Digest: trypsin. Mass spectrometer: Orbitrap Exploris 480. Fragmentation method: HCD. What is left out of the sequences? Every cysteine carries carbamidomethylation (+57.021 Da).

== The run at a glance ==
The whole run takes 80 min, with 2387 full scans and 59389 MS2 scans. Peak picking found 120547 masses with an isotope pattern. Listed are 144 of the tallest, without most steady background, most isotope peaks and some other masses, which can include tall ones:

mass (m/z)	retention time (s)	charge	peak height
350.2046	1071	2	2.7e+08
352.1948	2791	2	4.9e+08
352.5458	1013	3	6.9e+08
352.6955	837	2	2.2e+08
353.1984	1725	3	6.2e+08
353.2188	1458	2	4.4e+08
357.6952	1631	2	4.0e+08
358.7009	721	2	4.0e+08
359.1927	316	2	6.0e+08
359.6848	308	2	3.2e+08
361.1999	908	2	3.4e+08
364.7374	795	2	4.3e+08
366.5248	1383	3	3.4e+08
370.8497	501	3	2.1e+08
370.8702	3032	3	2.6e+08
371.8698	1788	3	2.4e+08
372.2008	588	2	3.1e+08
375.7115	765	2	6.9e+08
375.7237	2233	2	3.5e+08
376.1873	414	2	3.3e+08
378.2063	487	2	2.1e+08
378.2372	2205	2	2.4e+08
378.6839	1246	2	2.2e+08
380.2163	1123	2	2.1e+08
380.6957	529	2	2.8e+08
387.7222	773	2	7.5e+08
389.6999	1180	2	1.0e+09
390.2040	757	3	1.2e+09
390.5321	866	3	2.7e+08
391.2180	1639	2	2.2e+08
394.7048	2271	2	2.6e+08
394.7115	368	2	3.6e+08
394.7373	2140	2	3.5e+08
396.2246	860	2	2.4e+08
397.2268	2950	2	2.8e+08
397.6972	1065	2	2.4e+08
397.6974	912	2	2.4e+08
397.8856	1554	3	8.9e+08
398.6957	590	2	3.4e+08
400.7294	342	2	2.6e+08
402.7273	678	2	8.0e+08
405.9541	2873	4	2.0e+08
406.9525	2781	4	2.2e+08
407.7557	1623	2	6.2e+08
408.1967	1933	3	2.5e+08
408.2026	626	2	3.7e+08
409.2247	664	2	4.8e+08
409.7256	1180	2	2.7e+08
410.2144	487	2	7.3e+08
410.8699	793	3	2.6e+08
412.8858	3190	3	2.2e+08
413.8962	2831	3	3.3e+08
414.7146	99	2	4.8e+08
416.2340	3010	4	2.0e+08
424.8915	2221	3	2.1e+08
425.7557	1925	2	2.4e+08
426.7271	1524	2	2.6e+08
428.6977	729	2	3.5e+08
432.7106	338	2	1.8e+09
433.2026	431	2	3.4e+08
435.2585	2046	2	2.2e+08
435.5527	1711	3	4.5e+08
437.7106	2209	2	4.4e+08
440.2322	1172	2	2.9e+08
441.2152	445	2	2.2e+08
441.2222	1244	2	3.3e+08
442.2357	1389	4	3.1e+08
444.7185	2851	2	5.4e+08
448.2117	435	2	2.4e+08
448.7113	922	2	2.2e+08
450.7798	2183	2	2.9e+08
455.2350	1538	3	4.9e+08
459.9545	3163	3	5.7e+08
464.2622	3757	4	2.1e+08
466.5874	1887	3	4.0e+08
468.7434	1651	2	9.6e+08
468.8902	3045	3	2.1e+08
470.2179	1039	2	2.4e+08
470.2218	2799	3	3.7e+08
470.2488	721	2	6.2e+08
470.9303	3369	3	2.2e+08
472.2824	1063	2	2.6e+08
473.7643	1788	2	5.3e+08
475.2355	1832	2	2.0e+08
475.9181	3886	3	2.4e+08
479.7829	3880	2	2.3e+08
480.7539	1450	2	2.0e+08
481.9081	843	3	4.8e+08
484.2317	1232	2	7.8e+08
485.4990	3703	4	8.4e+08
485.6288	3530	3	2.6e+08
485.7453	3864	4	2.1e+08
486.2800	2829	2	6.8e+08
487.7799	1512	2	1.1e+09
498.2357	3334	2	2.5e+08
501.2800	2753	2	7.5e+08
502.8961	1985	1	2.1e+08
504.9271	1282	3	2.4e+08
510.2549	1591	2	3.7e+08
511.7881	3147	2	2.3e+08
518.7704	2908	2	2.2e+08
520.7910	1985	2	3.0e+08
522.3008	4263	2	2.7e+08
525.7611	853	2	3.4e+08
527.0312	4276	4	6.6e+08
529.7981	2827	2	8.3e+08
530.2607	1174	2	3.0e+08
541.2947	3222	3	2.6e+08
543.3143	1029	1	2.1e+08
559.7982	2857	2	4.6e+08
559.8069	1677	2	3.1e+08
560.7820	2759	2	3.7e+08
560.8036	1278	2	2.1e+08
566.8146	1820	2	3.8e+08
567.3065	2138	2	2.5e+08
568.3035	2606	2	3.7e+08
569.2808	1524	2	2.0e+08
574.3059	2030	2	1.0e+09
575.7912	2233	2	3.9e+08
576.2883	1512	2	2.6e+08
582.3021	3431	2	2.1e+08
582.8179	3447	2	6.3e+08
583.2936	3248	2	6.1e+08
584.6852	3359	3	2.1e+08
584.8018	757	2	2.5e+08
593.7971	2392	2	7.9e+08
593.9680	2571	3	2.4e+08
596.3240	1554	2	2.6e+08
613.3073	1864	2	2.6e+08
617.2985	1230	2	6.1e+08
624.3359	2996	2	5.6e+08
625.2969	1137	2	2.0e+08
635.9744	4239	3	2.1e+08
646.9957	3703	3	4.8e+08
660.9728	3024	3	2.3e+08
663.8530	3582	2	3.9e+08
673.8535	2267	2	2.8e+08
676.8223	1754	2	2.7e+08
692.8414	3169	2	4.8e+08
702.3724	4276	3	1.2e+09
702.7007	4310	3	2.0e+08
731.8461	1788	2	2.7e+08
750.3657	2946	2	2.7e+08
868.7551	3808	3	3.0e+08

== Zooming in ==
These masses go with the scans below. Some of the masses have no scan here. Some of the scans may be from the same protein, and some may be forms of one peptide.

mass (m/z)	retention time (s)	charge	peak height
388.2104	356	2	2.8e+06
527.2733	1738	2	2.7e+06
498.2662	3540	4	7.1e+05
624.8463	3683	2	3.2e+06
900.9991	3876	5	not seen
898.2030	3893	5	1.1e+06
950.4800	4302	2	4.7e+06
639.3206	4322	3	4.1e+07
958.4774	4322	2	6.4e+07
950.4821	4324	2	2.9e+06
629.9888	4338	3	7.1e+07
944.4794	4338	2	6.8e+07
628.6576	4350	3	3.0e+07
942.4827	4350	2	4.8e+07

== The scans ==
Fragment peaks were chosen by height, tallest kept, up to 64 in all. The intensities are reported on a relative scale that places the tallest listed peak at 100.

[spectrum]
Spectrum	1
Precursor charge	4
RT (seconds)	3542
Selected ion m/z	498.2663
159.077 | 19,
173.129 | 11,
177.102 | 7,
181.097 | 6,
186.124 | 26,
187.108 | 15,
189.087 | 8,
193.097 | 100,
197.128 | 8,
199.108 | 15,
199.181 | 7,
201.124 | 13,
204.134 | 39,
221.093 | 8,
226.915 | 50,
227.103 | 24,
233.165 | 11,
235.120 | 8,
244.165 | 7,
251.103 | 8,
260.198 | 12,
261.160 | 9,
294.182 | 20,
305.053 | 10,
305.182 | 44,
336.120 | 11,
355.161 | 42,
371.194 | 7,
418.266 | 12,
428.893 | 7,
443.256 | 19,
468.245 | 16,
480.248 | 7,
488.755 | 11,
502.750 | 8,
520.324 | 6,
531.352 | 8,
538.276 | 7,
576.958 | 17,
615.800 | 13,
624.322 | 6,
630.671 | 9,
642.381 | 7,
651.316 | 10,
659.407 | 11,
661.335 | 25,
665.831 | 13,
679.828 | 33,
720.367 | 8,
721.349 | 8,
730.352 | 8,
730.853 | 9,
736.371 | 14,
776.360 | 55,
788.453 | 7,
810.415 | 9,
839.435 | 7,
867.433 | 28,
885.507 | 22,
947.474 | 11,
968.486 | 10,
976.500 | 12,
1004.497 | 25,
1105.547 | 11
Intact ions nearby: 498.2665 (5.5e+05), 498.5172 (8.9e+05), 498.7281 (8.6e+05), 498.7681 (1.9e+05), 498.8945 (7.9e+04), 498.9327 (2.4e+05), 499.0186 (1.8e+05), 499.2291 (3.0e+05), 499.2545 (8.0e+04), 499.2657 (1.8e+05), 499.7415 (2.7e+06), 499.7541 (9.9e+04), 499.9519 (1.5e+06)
Labelled peaks:
b(2)	159.077
y(2)-H2O	186.124
y(2)-NH3	187.108
y(4)-NH3^2	201.124
y(2)	204.134
y(3)	305.182
internal-PEQ	355.161
internal-EQL	371.194
y(4)	418.266
y(8)^2	443.256
internal-PEQL	468.245
y(5)	531.352
y(6)-NH3	642.381
y(6)	659.407
b(12)-H2O^2	721.349
b(12)^2	730.352
b(12)^2 13C	730.853
y(7)	788.453
y(8)	885.507
b(8)	968.486
b(9)	1105.547
Peptide call: TGTYRQ[Deamidated]LFHPEQLITGK
ID confidence: 90%

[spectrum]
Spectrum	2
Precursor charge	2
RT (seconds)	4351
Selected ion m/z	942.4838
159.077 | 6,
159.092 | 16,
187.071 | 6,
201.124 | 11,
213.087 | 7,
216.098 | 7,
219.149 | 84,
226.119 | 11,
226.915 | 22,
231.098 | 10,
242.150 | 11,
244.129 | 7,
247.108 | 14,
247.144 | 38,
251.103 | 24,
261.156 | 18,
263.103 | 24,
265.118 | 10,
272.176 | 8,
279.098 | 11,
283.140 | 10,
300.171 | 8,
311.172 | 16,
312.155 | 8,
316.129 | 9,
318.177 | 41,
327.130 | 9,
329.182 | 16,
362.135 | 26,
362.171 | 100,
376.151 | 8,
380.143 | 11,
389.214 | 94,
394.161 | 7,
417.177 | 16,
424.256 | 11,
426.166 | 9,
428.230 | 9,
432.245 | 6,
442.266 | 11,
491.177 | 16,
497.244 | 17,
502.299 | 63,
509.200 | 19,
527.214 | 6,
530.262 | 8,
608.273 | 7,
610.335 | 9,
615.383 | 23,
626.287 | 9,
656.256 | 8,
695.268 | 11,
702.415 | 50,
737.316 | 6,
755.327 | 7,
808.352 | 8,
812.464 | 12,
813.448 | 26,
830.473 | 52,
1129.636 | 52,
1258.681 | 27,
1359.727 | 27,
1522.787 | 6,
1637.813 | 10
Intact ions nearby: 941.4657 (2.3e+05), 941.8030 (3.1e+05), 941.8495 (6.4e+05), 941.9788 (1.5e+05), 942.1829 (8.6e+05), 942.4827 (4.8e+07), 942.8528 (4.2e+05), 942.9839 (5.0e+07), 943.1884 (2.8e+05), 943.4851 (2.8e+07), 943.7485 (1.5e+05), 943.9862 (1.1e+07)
Labelled peaks:
Imm-W	159.092
internal-SI	201.124
internal-TE-H2O	213.087
internal-QS	216.098
a(2)	219.149
internal-TE	231.098
internal-IQ	242.150
y(2)-NH3	244.129
internal-YT-H2O	247.108
b(2)	247.144
internal-DY-CO	251.103
y(2)	261.156
internal-FD	263.103
internal-YT	265.118
internal-WI-CO	272.176
internal-DY	279.098
internal-WI	300.171
internal-IQS-H2O	311.172
internal-EW	316.129
y(3)	318.177
internal-IQS	329.182
internal-DYT-H2O	362.135
b(3)	362.171
internal-YTE-H2O	376.151
internal-DYT	380.143
y(4)	389.214
internal-YTE	394.161
internal-TEW	417.177
internal-FDY	426.166
internal-WIQ	428.230
internal-IQSI	442.266
y(5)	502.299
internal-FDYT	527.214
internal-TEWI	530.262
b(5)-H2O	608.273
y(6)	615.383
b(5)	626.287
y(7)	702.415
b(6)-H2O	737.316
b(6)	755.327
y(8)-H2O	812.464
y(8)-NH3	813.448
y(8)	830.473
y(10)	1129.636
y(11)	1258.681
y(12)	1359.727
y(13)	1522.787
y(14)	1637.813
Peptide call: VFDYTEWIQSIIAGNK
ID confidence: 99%

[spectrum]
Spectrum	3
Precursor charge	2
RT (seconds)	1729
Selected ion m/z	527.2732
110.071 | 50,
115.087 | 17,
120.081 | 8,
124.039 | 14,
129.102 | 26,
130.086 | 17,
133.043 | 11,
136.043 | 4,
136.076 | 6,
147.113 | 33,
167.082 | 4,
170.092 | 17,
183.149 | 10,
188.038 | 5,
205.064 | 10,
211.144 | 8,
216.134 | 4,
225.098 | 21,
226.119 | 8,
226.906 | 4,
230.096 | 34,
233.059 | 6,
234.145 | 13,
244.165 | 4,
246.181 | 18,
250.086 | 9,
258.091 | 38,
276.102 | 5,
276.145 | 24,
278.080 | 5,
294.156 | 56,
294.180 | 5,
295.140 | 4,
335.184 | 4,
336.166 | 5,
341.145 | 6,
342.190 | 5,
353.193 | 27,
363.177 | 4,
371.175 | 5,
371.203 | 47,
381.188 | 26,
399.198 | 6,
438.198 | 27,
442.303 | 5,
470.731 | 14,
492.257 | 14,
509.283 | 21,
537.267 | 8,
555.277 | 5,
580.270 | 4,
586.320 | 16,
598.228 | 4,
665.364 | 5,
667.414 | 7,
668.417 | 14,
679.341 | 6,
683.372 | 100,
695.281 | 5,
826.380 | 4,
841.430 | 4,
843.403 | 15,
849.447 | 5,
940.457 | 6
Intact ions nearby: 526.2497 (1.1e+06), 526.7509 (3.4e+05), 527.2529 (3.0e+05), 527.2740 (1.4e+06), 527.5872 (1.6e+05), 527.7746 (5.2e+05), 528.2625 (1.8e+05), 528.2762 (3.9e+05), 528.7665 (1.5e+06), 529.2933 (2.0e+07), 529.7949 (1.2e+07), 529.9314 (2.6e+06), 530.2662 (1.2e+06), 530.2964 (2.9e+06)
Labelled peaks:
y(1)-H2O	129.102
y(1)-NH3	130.086
Imm-C(cam)	133.043
y(1)	147.113
a(2)	183.149
b(2)	211.144
y(2)	246.181
internal-PQD	341.145
y(6)^2	342.190
b(3)	371.175
internal-PPQD	438.198
y(8)^2	470.731
internal-PPQDV	537.267
y(5)	586.320
y(6)-H2O	665.364
y(6)	683.372
internal-PCPPQD	695.281
y(7)-NH3	826.380
y(7)	843.403
y(8)	940.457
Peptide call: IPCPPQDVK
ID confidence: 99%

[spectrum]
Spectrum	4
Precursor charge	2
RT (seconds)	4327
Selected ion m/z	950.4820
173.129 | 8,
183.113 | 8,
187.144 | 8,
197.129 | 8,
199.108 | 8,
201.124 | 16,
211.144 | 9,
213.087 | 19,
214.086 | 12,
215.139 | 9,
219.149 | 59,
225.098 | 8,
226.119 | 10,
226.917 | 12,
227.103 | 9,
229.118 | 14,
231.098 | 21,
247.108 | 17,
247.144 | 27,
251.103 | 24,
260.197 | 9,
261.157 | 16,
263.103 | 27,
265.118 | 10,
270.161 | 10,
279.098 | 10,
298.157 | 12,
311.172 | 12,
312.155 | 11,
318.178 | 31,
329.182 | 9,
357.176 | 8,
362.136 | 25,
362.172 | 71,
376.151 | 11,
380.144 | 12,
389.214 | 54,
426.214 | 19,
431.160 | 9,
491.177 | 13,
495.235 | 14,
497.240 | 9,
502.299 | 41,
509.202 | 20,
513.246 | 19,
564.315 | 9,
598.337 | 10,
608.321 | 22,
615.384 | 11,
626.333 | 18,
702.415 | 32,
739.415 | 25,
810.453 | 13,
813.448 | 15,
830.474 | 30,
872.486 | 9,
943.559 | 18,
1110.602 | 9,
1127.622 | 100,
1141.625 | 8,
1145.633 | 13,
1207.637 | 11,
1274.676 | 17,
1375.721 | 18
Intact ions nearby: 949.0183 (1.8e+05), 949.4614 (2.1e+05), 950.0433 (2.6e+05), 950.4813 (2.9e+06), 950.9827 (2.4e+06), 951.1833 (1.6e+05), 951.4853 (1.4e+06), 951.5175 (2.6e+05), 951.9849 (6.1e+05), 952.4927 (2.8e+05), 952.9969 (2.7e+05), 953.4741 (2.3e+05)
Relative to scan 2, this peptide measures about 16.00 Da heavier. Recurring here: scan 2's b(3), y(2), y(3), y(4), y(5), y(6), y(7) and y(8). Shifted by that mass: scan 2's y(10) to 1145.633, y(11) to 1274.676, y(12) to 1375.721.
Labelled peaks:
internal-SI-CO	173.129
internal-SI-H2O	183.113
internal-SI	201.124
internal-TE-H2O	213.087
a(2)	219.149
internal-TE	231.098
internal-YT-H2O	247.108
b(2)	247.144
internal-DY-CO	251.103
y(2)	261.157
internal-FD	263.103
internal-YT	265.118
internal-DY	279.098
internal-IQS-H2O	311.172
y(3)	318.178
internal-IQS	329.182
internal-DYT-H2O	362.136
b(3)	362.172
internal-DYT	380.144
y(4)	389.214
y(5)	502.299
y(10)-H2O^2	564.315
y(6)	615.384
y(7)	702.415
y(8)-NH3	813.448
y(8)	830.474
y(9)	943.559
y(10)-H2O	1127.622
y(10)	1145.633
y(11)	1274.676
y(12)	1375.721
Peptide call: VFDYTEW[Oxidation]IQSIIAGNK
ID confidence: 90%

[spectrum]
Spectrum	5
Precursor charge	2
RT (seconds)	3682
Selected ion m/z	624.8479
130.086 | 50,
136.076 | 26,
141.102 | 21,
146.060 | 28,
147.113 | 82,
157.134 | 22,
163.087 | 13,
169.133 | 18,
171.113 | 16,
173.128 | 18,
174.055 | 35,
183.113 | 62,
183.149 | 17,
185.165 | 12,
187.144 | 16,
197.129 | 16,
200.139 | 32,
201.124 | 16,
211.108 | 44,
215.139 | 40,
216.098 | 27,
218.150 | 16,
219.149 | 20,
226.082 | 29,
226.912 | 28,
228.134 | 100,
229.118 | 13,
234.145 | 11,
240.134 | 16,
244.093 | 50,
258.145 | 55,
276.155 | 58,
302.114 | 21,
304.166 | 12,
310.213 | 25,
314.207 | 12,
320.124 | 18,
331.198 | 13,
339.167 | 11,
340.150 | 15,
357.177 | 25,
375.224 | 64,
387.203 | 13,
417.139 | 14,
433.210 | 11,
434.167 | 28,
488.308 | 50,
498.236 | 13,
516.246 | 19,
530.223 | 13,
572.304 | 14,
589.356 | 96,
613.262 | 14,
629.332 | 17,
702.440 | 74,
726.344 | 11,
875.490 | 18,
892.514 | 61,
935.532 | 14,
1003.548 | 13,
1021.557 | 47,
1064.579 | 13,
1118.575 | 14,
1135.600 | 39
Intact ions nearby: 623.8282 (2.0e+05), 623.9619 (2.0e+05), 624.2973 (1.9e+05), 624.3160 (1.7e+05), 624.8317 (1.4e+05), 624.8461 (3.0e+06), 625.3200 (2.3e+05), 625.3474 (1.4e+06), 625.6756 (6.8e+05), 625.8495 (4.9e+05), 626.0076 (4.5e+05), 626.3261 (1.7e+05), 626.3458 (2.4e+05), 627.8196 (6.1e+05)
Labelled peaks:
y(1)-NH3	130.086
y(1)	147.113
internal-LT-CO	187.144
internal-LT-H2O	197.129
a(2)	200.139
internal-VE-CO	201.124
b(2)-NH3	211.108
internal-LT	215.139
internal-NE-CO	216.098
internal-NE-H2O	226.082
b(2)	228.134
internal-VE	229.118
internal-NE	244.093
y(2)-H2O	258.145
y(2)	276.155
internal-EW[Trp->Kynurenin]-H2O	302.114
internal-W[Trp->Kynurenin]L	304.166
internal-TLV	314.207
internal-EW[Trp->Kynurenin]	320.124
b(3)-H2O	339.167
b(3)-NH3	340.150
b(3)	357.177
y(3)	375.224
internal-EW[Trp->Kynurenin]L	433.210
internal-NEW[Trp->Kynurenin]	434.167
y(4)	488.308
b(4)-NH3	530.223
y(5)	589.356
y(6)	702.440
y(7)-NH3	875.490
y(7)	892.514
y(8)-H2O	1003.548
y(8)	1021.557
y(9)-NH3	1118.575
y(9)	1135.600
Peptide call: INEW[Trp->Kynurenin]LTLVEK
ID confidence: 90%

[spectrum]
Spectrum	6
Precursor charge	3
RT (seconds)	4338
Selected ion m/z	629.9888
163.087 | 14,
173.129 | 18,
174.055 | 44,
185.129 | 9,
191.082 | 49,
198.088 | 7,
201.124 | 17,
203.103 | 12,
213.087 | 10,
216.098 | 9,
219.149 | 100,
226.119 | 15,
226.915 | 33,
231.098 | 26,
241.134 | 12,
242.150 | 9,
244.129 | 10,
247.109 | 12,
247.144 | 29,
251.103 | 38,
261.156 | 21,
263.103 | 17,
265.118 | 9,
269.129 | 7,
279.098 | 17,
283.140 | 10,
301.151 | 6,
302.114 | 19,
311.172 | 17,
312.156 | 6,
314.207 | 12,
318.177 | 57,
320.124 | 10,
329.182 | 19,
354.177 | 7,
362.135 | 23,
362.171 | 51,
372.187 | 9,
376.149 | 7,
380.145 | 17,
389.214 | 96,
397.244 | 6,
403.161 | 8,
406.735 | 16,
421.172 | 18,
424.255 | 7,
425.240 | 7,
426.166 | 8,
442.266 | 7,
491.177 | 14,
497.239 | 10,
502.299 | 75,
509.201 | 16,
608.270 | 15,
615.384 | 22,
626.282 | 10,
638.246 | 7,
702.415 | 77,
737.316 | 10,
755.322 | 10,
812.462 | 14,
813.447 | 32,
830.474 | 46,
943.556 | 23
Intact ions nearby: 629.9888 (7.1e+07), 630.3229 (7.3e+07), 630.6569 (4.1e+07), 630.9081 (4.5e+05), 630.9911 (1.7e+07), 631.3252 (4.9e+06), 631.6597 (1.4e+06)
Relative to scan 2, the neutral mass is about 3.99 Da heavier. The peaks in common include scan 2's b(6), y(2), y(3), y(4), y(5), y(6), y(7) and y(8).
Labelled peaks:
internal-SI-CO	173.129
internal-IA	185.129
internal-QS-H2O	198.088
internal-SI	201.124
internal-TE-CO	203.103
internal-TE-H2O	213.087
internal-QS	216.098
a(2)	219.149
internal-TE	231.098
internal-IQ	242.150
y(2)-NH3	244.129
internal-YT-H2O	247.109
b(2)	247.144
internal-DY-CO	251.103
y(2)	261.156
internal-FD	263.103
internal-YT	265.118
internal-DY	279.098
y(3)-NH3	301.151
internal-EW[Trp->Kynurenin]-H2O	302.114
internal-IQS-H2O	311.172
internal-SII	314.207
y(3)	318.177
internal-EW[Trp->Kynurenin]	320.124
internal-IQS	329.182
internal-DYT-H2O	362.135
b(3)	362.171
y(4)-NH3	372.187
internal-DYT	380.145
y(4)	389.214
internal-TEW[Trp->Kynurenin]-H2O	403.161
y(8)-H2O^2	406.735
internal-TEW[Trp->Kynurenin]	421.172
internal-FDY	426.166
internal-IQSI	442.266
y(5)	502.299
b(5)-H2O	608.270
y(6)	615.384
b(5)	626.282
y(7)	702.415
b(6)-H2O	737.316
b(6)	755.322
y(8)-H2O	812.462
y(8)-NH3	813.447
y(8)	830.474
y(9)	943.556
Peptide call: VFDYTEW[Trp->Kynurenin]IQSIIAGNK
ID confidence: 90%

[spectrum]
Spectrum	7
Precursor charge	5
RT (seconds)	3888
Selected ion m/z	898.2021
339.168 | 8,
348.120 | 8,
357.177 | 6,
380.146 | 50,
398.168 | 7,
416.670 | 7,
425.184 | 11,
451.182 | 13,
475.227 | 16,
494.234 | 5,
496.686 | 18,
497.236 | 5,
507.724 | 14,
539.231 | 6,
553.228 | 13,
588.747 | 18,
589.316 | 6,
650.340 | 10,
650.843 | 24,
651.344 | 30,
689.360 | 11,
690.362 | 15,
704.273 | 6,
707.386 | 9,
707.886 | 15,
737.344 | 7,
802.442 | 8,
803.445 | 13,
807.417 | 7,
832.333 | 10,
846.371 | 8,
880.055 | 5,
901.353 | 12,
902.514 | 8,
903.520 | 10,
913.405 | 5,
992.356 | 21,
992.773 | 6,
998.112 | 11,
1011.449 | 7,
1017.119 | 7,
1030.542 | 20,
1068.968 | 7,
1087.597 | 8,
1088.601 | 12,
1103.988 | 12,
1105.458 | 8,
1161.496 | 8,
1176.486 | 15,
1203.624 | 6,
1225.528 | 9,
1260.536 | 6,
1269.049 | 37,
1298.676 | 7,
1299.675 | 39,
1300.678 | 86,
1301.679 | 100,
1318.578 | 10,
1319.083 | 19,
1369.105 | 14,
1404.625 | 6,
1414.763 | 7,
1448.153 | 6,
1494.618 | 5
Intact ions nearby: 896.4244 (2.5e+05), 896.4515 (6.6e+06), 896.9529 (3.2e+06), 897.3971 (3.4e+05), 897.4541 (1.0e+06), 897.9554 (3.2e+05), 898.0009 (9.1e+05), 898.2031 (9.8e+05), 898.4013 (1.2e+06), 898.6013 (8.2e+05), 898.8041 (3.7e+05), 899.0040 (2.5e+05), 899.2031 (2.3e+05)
Labelled peaks:
internal-PSAT	357.177
b(6)	704.273
b(7)	832.333
y(20)^3	846.371
b(8)	992.356
y(25)^3	998.112
y(26)^3	1017.119
y(17)^2	1103.988
b(9)	1105.458
y(18)^2	1161.496
b(10)	1176.486
y(19)^2	1225.528
y(20)-NH3^2	1260.536
y(20)^2	1269.049
y(21)^2	1318.578
y(21)^2 13C	1319.083
y(22)^2	1369.105
y(23)^2	1404.625
y(24)^2	1448.153
Peptide call: CPIM[Oxidation]ADQCIALFGPSATVSQDACFQFNREGNHYGYCRK isolated at M+2
ID confidence: 85%

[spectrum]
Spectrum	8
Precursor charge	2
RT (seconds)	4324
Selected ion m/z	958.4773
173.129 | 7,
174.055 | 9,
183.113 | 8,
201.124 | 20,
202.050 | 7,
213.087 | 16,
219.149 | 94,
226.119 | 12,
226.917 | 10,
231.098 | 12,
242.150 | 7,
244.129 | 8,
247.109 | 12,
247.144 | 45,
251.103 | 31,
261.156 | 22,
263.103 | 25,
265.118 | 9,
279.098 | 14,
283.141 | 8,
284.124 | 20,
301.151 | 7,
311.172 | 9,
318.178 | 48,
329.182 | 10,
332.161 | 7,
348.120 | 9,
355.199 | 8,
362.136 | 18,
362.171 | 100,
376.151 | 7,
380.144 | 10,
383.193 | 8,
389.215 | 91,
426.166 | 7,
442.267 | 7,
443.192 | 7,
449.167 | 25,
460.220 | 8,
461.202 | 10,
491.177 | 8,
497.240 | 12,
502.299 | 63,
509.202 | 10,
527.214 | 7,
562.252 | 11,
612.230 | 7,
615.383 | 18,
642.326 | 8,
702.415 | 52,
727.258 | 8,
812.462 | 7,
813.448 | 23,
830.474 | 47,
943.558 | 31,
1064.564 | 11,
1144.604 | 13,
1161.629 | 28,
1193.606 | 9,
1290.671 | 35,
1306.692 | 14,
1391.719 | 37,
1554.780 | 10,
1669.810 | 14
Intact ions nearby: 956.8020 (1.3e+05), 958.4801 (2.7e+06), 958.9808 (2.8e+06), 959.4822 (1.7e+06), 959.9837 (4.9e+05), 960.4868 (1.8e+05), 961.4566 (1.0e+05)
Against scan 2, the neutral mass is about 31.99 Da heavier. Recurring here: that scan's b(3), y(2), y(3), y(4), y(5), y(6), y(7) and y(8). Moved by the same mass: scan 2's y(10) to 1161.629, y(11) to 1290.671, y(12) to 1391.719, y(13) to 1554.780, y(14) to 1669.810.
Labelled peaks:
internal-SI-CO	173.129
internal-SI-H2O	183.113
internal-SI	201.124
internal-TE-H2O	213.087
a(2)	219.149
internal-TE	231.098
internal-IQ	242.150
y(2)-NH3	244.129
internal-YT-H2O	247.109
b(2)	247.144
internal-DY-CO	251.103
y(2)	261.156
internal-FD	263.103
internal-YT	265.118
internal-DY	279.098
y(3)-NH3	301.151
internal-IQS-H2O	311.172
y(3)	318.178
internal-IQS	329.182
internal-W[Dioxidation]I	332.161
internal-EW[Dioxidation]	348.120
internal-DYT-H2O	362.136
b(3)	362.171
internal-DYT	380.144
y(4)	389.215
internal-FDY	426.166
internal-IQSI	442.267
internal-EW[Dioxidation]I-H2O	443.192
internal-TEW[Dioxidation]	449.167
internal-W[Dioxidation]IQ	460.220
internal-EW[Dioxidation]I	461.202
y(5)	502.299
internal-FDYT	527.214
internal-TEW[Dioxidation]I	562.252
internal-YTEW[Dioxidation]	612.230
y(6)	615.383
y(7)	702.415
y(8)-H2O	812.462
y(8)-NH3	813.448
y(8)	830.474
y(9)	943.558
y(10)-NH3	1144.604
y(10)	1161.629
y(11)	1290.671
y(12)	1391.719
y(13)	1554.780
y(14)	1669.810
Peptide call: VFDYTEW[Dioxidation]IQSIIAGNK
ID confidence: 90%

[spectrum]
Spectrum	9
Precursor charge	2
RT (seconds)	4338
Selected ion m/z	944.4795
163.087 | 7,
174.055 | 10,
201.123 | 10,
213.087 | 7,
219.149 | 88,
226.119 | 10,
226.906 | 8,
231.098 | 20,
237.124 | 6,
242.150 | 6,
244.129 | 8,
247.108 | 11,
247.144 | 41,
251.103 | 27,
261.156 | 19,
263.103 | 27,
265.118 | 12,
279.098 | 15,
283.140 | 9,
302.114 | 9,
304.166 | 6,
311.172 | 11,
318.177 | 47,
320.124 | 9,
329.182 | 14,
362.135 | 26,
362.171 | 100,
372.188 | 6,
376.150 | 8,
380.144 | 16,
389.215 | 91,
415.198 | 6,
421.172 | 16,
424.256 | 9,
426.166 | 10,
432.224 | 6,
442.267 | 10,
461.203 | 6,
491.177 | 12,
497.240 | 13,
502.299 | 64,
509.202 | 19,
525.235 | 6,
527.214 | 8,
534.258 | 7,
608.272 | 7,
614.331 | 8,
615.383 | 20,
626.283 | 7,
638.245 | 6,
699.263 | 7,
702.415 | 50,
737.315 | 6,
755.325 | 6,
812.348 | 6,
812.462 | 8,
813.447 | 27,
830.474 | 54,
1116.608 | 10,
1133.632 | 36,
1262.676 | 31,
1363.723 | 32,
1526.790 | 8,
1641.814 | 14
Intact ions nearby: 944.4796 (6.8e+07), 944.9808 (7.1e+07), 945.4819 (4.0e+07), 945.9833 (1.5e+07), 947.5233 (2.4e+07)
Same neutral mass as scan 6, in a different charge state and at about the same time. Recurring here: scan 6's b(6), y(2), y(3), y(4), y(5), y(6), y(7) and y(8).
Labelled peaks:
internal-SI	201.123
internal-TE-H2O	213.087
a(2)	219.149
internal-TE	231.098
internal-YT-CO	237.124
internal-IQ	242.150
y(2)-NH3	244.129
internal-YT-H2O	247.108
b(2)	247.144
internal-DY-CO	251.103
y(2)	261.156
internal-FD	263.103
internal-YT	265.118
internal-DY	279.098
internal-EW[Trp->Kynurenin]-H2O	302.114
internal-W[Trp->Kynurenin]I	304.166
internal-IQS-H2O	311.172
y(3)	318.177
internal-EW[Trp->Kynurenin]	320.124
internal-IQS	329.182
internal-DYT-H2O	362.135
b(3)	362.171
y(4)-NH3	372.188
internal-DYT	380.144
y(4)	389.215
internal-TEW[Trp->Kynurenin]	421.172
internal-FDY	426.166
internal-W[Trp->Kynurenin]IQ	432.224
internal-IQSI	442.267
a(4)	497.240
y(5)	502.299
b(4)	525.235
internal-FDYT	527.214
internal-TEW[Trp->Kynurenin]I	534.258
b(5)-H2O	608.272
y(6)	615.383
b(5)	626.283
y(7)	702.415
b(6)-H2O	737.315
b(6)	755.325
y(8)-H2O	812.462
y(8)-NH3	813.447
y(8)	830.474
y(10)-NH3	1116.608
y(10)	1133.632
y(11)	1262.676
y(12)	1363.723
y(13)	1526.790
y(14)	1641.814
Peptide call: VFDYTEW[Trp->Kynurenin]IQSIIAGNK
ID confidence: 90%

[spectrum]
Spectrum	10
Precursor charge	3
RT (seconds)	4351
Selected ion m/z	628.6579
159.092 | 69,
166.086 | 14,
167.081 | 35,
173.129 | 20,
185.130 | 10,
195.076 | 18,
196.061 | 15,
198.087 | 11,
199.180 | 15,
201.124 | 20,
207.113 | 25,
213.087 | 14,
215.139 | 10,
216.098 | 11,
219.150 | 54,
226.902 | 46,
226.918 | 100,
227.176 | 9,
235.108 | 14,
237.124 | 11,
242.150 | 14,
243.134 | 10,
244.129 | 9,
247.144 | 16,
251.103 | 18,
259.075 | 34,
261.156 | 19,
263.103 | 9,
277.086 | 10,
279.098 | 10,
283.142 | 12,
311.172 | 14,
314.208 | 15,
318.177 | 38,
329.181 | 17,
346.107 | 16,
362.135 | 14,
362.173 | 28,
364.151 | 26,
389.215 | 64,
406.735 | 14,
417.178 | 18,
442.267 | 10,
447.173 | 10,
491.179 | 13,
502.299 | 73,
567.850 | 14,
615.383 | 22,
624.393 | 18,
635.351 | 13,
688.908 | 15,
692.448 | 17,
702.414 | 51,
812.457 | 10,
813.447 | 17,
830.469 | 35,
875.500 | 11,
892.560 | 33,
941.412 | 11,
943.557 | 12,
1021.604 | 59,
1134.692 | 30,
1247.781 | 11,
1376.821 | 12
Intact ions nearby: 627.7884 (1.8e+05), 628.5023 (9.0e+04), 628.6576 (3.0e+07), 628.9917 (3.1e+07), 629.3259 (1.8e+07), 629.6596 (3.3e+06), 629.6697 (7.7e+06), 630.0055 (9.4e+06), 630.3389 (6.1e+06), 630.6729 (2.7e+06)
Same neutral mass as scan 2, in a different charge state and at about the same time. Shared peaks include that scan's b(3), y(2), y(3), y(4), y(5), y(6), y(7) and y(8).
Labelled peaks:
Imm-W	159.092
a(2)	219.150
internal-IAG	242.150
y(2)-NH3	244.129
b(2)	247.144
y(2)	261.156
internal-IQS-H2O	311.172
internal-SII	314.208
y(3)	318.177
internal-IQS	329.181
b(3)	362.173
y(4)	389.215
y(8)-H2O^2	406.735
internal-TEW	417.178
internal-IQSI	442.267
y(5)	502.299
y(6)	615.383
y(7)	702.414
y(8)-H2O	812.457
y(8)-NH3	813.447
y(8)	830.469
b(7)	941.412
y(9)	943.557
Peptide call: VFDYTEWIQSIIAGNK
ID confidence: 99%

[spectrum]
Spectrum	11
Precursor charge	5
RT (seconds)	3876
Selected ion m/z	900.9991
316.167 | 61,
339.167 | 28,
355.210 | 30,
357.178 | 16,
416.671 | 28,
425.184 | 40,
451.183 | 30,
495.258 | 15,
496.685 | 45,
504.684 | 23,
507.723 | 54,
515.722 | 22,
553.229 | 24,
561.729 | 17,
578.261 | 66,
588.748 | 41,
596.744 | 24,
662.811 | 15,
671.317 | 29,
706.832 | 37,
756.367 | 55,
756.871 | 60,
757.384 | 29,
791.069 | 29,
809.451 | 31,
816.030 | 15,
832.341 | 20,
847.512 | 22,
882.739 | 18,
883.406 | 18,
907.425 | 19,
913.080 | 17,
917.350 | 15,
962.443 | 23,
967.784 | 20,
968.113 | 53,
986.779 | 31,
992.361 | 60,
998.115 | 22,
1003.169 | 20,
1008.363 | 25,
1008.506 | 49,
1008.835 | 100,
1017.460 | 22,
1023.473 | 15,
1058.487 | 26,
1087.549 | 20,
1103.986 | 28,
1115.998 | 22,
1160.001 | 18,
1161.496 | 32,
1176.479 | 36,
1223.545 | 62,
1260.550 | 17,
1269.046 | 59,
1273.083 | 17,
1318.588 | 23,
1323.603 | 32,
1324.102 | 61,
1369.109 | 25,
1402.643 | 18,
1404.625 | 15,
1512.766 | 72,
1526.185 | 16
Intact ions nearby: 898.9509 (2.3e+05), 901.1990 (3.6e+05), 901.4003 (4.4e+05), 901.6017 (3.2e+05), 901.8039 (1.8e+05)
Labelled peaks:
y(22)^3	913.080
y(25)^3	998.115
b(8)	1008.363
y(17)^2	1103.986
y(18)^2	1161.496
y(20)-NH3^2	1260.550
y(20)^2	1269.046
y(21)^2	1318.588
y(22)^2	1369.109
y(23)^2	1404.625
Peptide call: CPIM[Dioxidation]ADQCIALFGPSATVSQDACFQFNREGNHYGYCRK
ID confidence: 35%

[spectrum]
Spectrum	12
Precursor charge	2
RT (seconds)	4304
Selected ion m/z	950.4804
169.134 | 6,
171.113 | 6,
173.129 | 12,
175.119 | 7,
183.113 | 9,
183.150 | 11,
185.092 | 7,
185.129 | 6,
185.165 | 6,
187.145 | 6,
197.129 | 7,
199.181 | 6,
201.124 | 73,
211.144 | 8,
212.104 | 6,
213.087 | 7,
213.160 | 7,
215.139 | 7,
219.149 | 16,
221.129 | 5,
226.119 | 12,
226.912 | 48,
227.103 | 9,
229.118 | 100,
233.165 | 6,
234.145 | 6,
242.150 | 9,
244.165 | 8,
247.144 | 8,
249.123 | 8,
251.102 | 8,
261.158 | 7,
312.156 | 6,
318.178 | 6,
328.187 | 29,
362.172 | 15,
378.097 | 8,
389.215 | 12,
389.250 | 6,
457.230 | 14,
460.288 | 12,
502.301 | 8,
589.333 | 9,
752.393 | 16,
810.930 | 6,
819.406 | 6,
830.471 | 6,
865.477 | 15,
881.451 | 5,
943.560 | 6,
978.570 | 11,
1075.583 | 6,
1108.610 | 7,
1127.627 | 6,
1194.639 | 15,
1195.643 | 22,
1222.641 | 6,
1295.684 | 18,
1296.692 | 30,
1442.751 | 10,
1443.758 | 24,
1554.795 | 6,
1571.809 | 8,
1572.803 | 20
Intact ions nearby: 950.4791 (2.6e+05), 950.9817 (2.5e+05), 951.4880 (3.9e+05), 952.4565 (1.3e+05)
Labelled peaks:
a(2)	219.149
b(2)	247.144
y(2)	261.158
y(3)	318.178
b(3)	362.172
y(4)	389.215
y(5)	502.301
y(8)	830.471
y(9)	943.560
y(10)-H2O	1127.627
Peptide call: VFDYTEW[Oxidation]IQSIIAGNK
ID confidence: 40%

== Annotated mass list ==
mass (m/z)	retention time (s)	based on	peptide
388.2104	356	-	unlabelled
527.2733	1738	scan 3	IPCPPQDVK
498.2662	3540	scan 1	TGTYRQ[Deamidated]LFHPEQLITGK
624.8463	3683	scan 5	INEW[Trp->Kynurenin]LTLVEK
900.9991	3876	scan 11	CPIM[Dioxidation]ADQCIALFGPSATVSQDACFQFNREGNHYGYCRK (only a guess)
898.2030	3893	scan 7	CPIM[Oxidation]ADQCIALFGPSATVSQDACFQFNREGNHYGYCRK isolated at M+2
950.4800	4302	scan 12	VFDYTEW[Oxidation]IQSIIAGNK (only a guess)
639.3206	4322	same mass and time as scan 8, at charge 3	VFDYTEW[Dioxidation]IQSIIAGNK
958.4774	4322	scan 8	VFDYTEW[Dioxidation]IQSIIAGNK
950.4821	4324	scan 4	VFDYTEW[Oxidation]IQSIIAGNK
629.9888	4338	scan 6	VFDYTEW[Trp->Kynurenin]IQSIIAGNK
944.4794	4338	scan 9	VFDYTEW[Trp->Kynurenin]IQSIIAGNK
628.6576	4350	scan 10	VFDYTEWIQSIIAGNK
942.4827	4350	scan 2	VFDYTEWIQSIIAGNK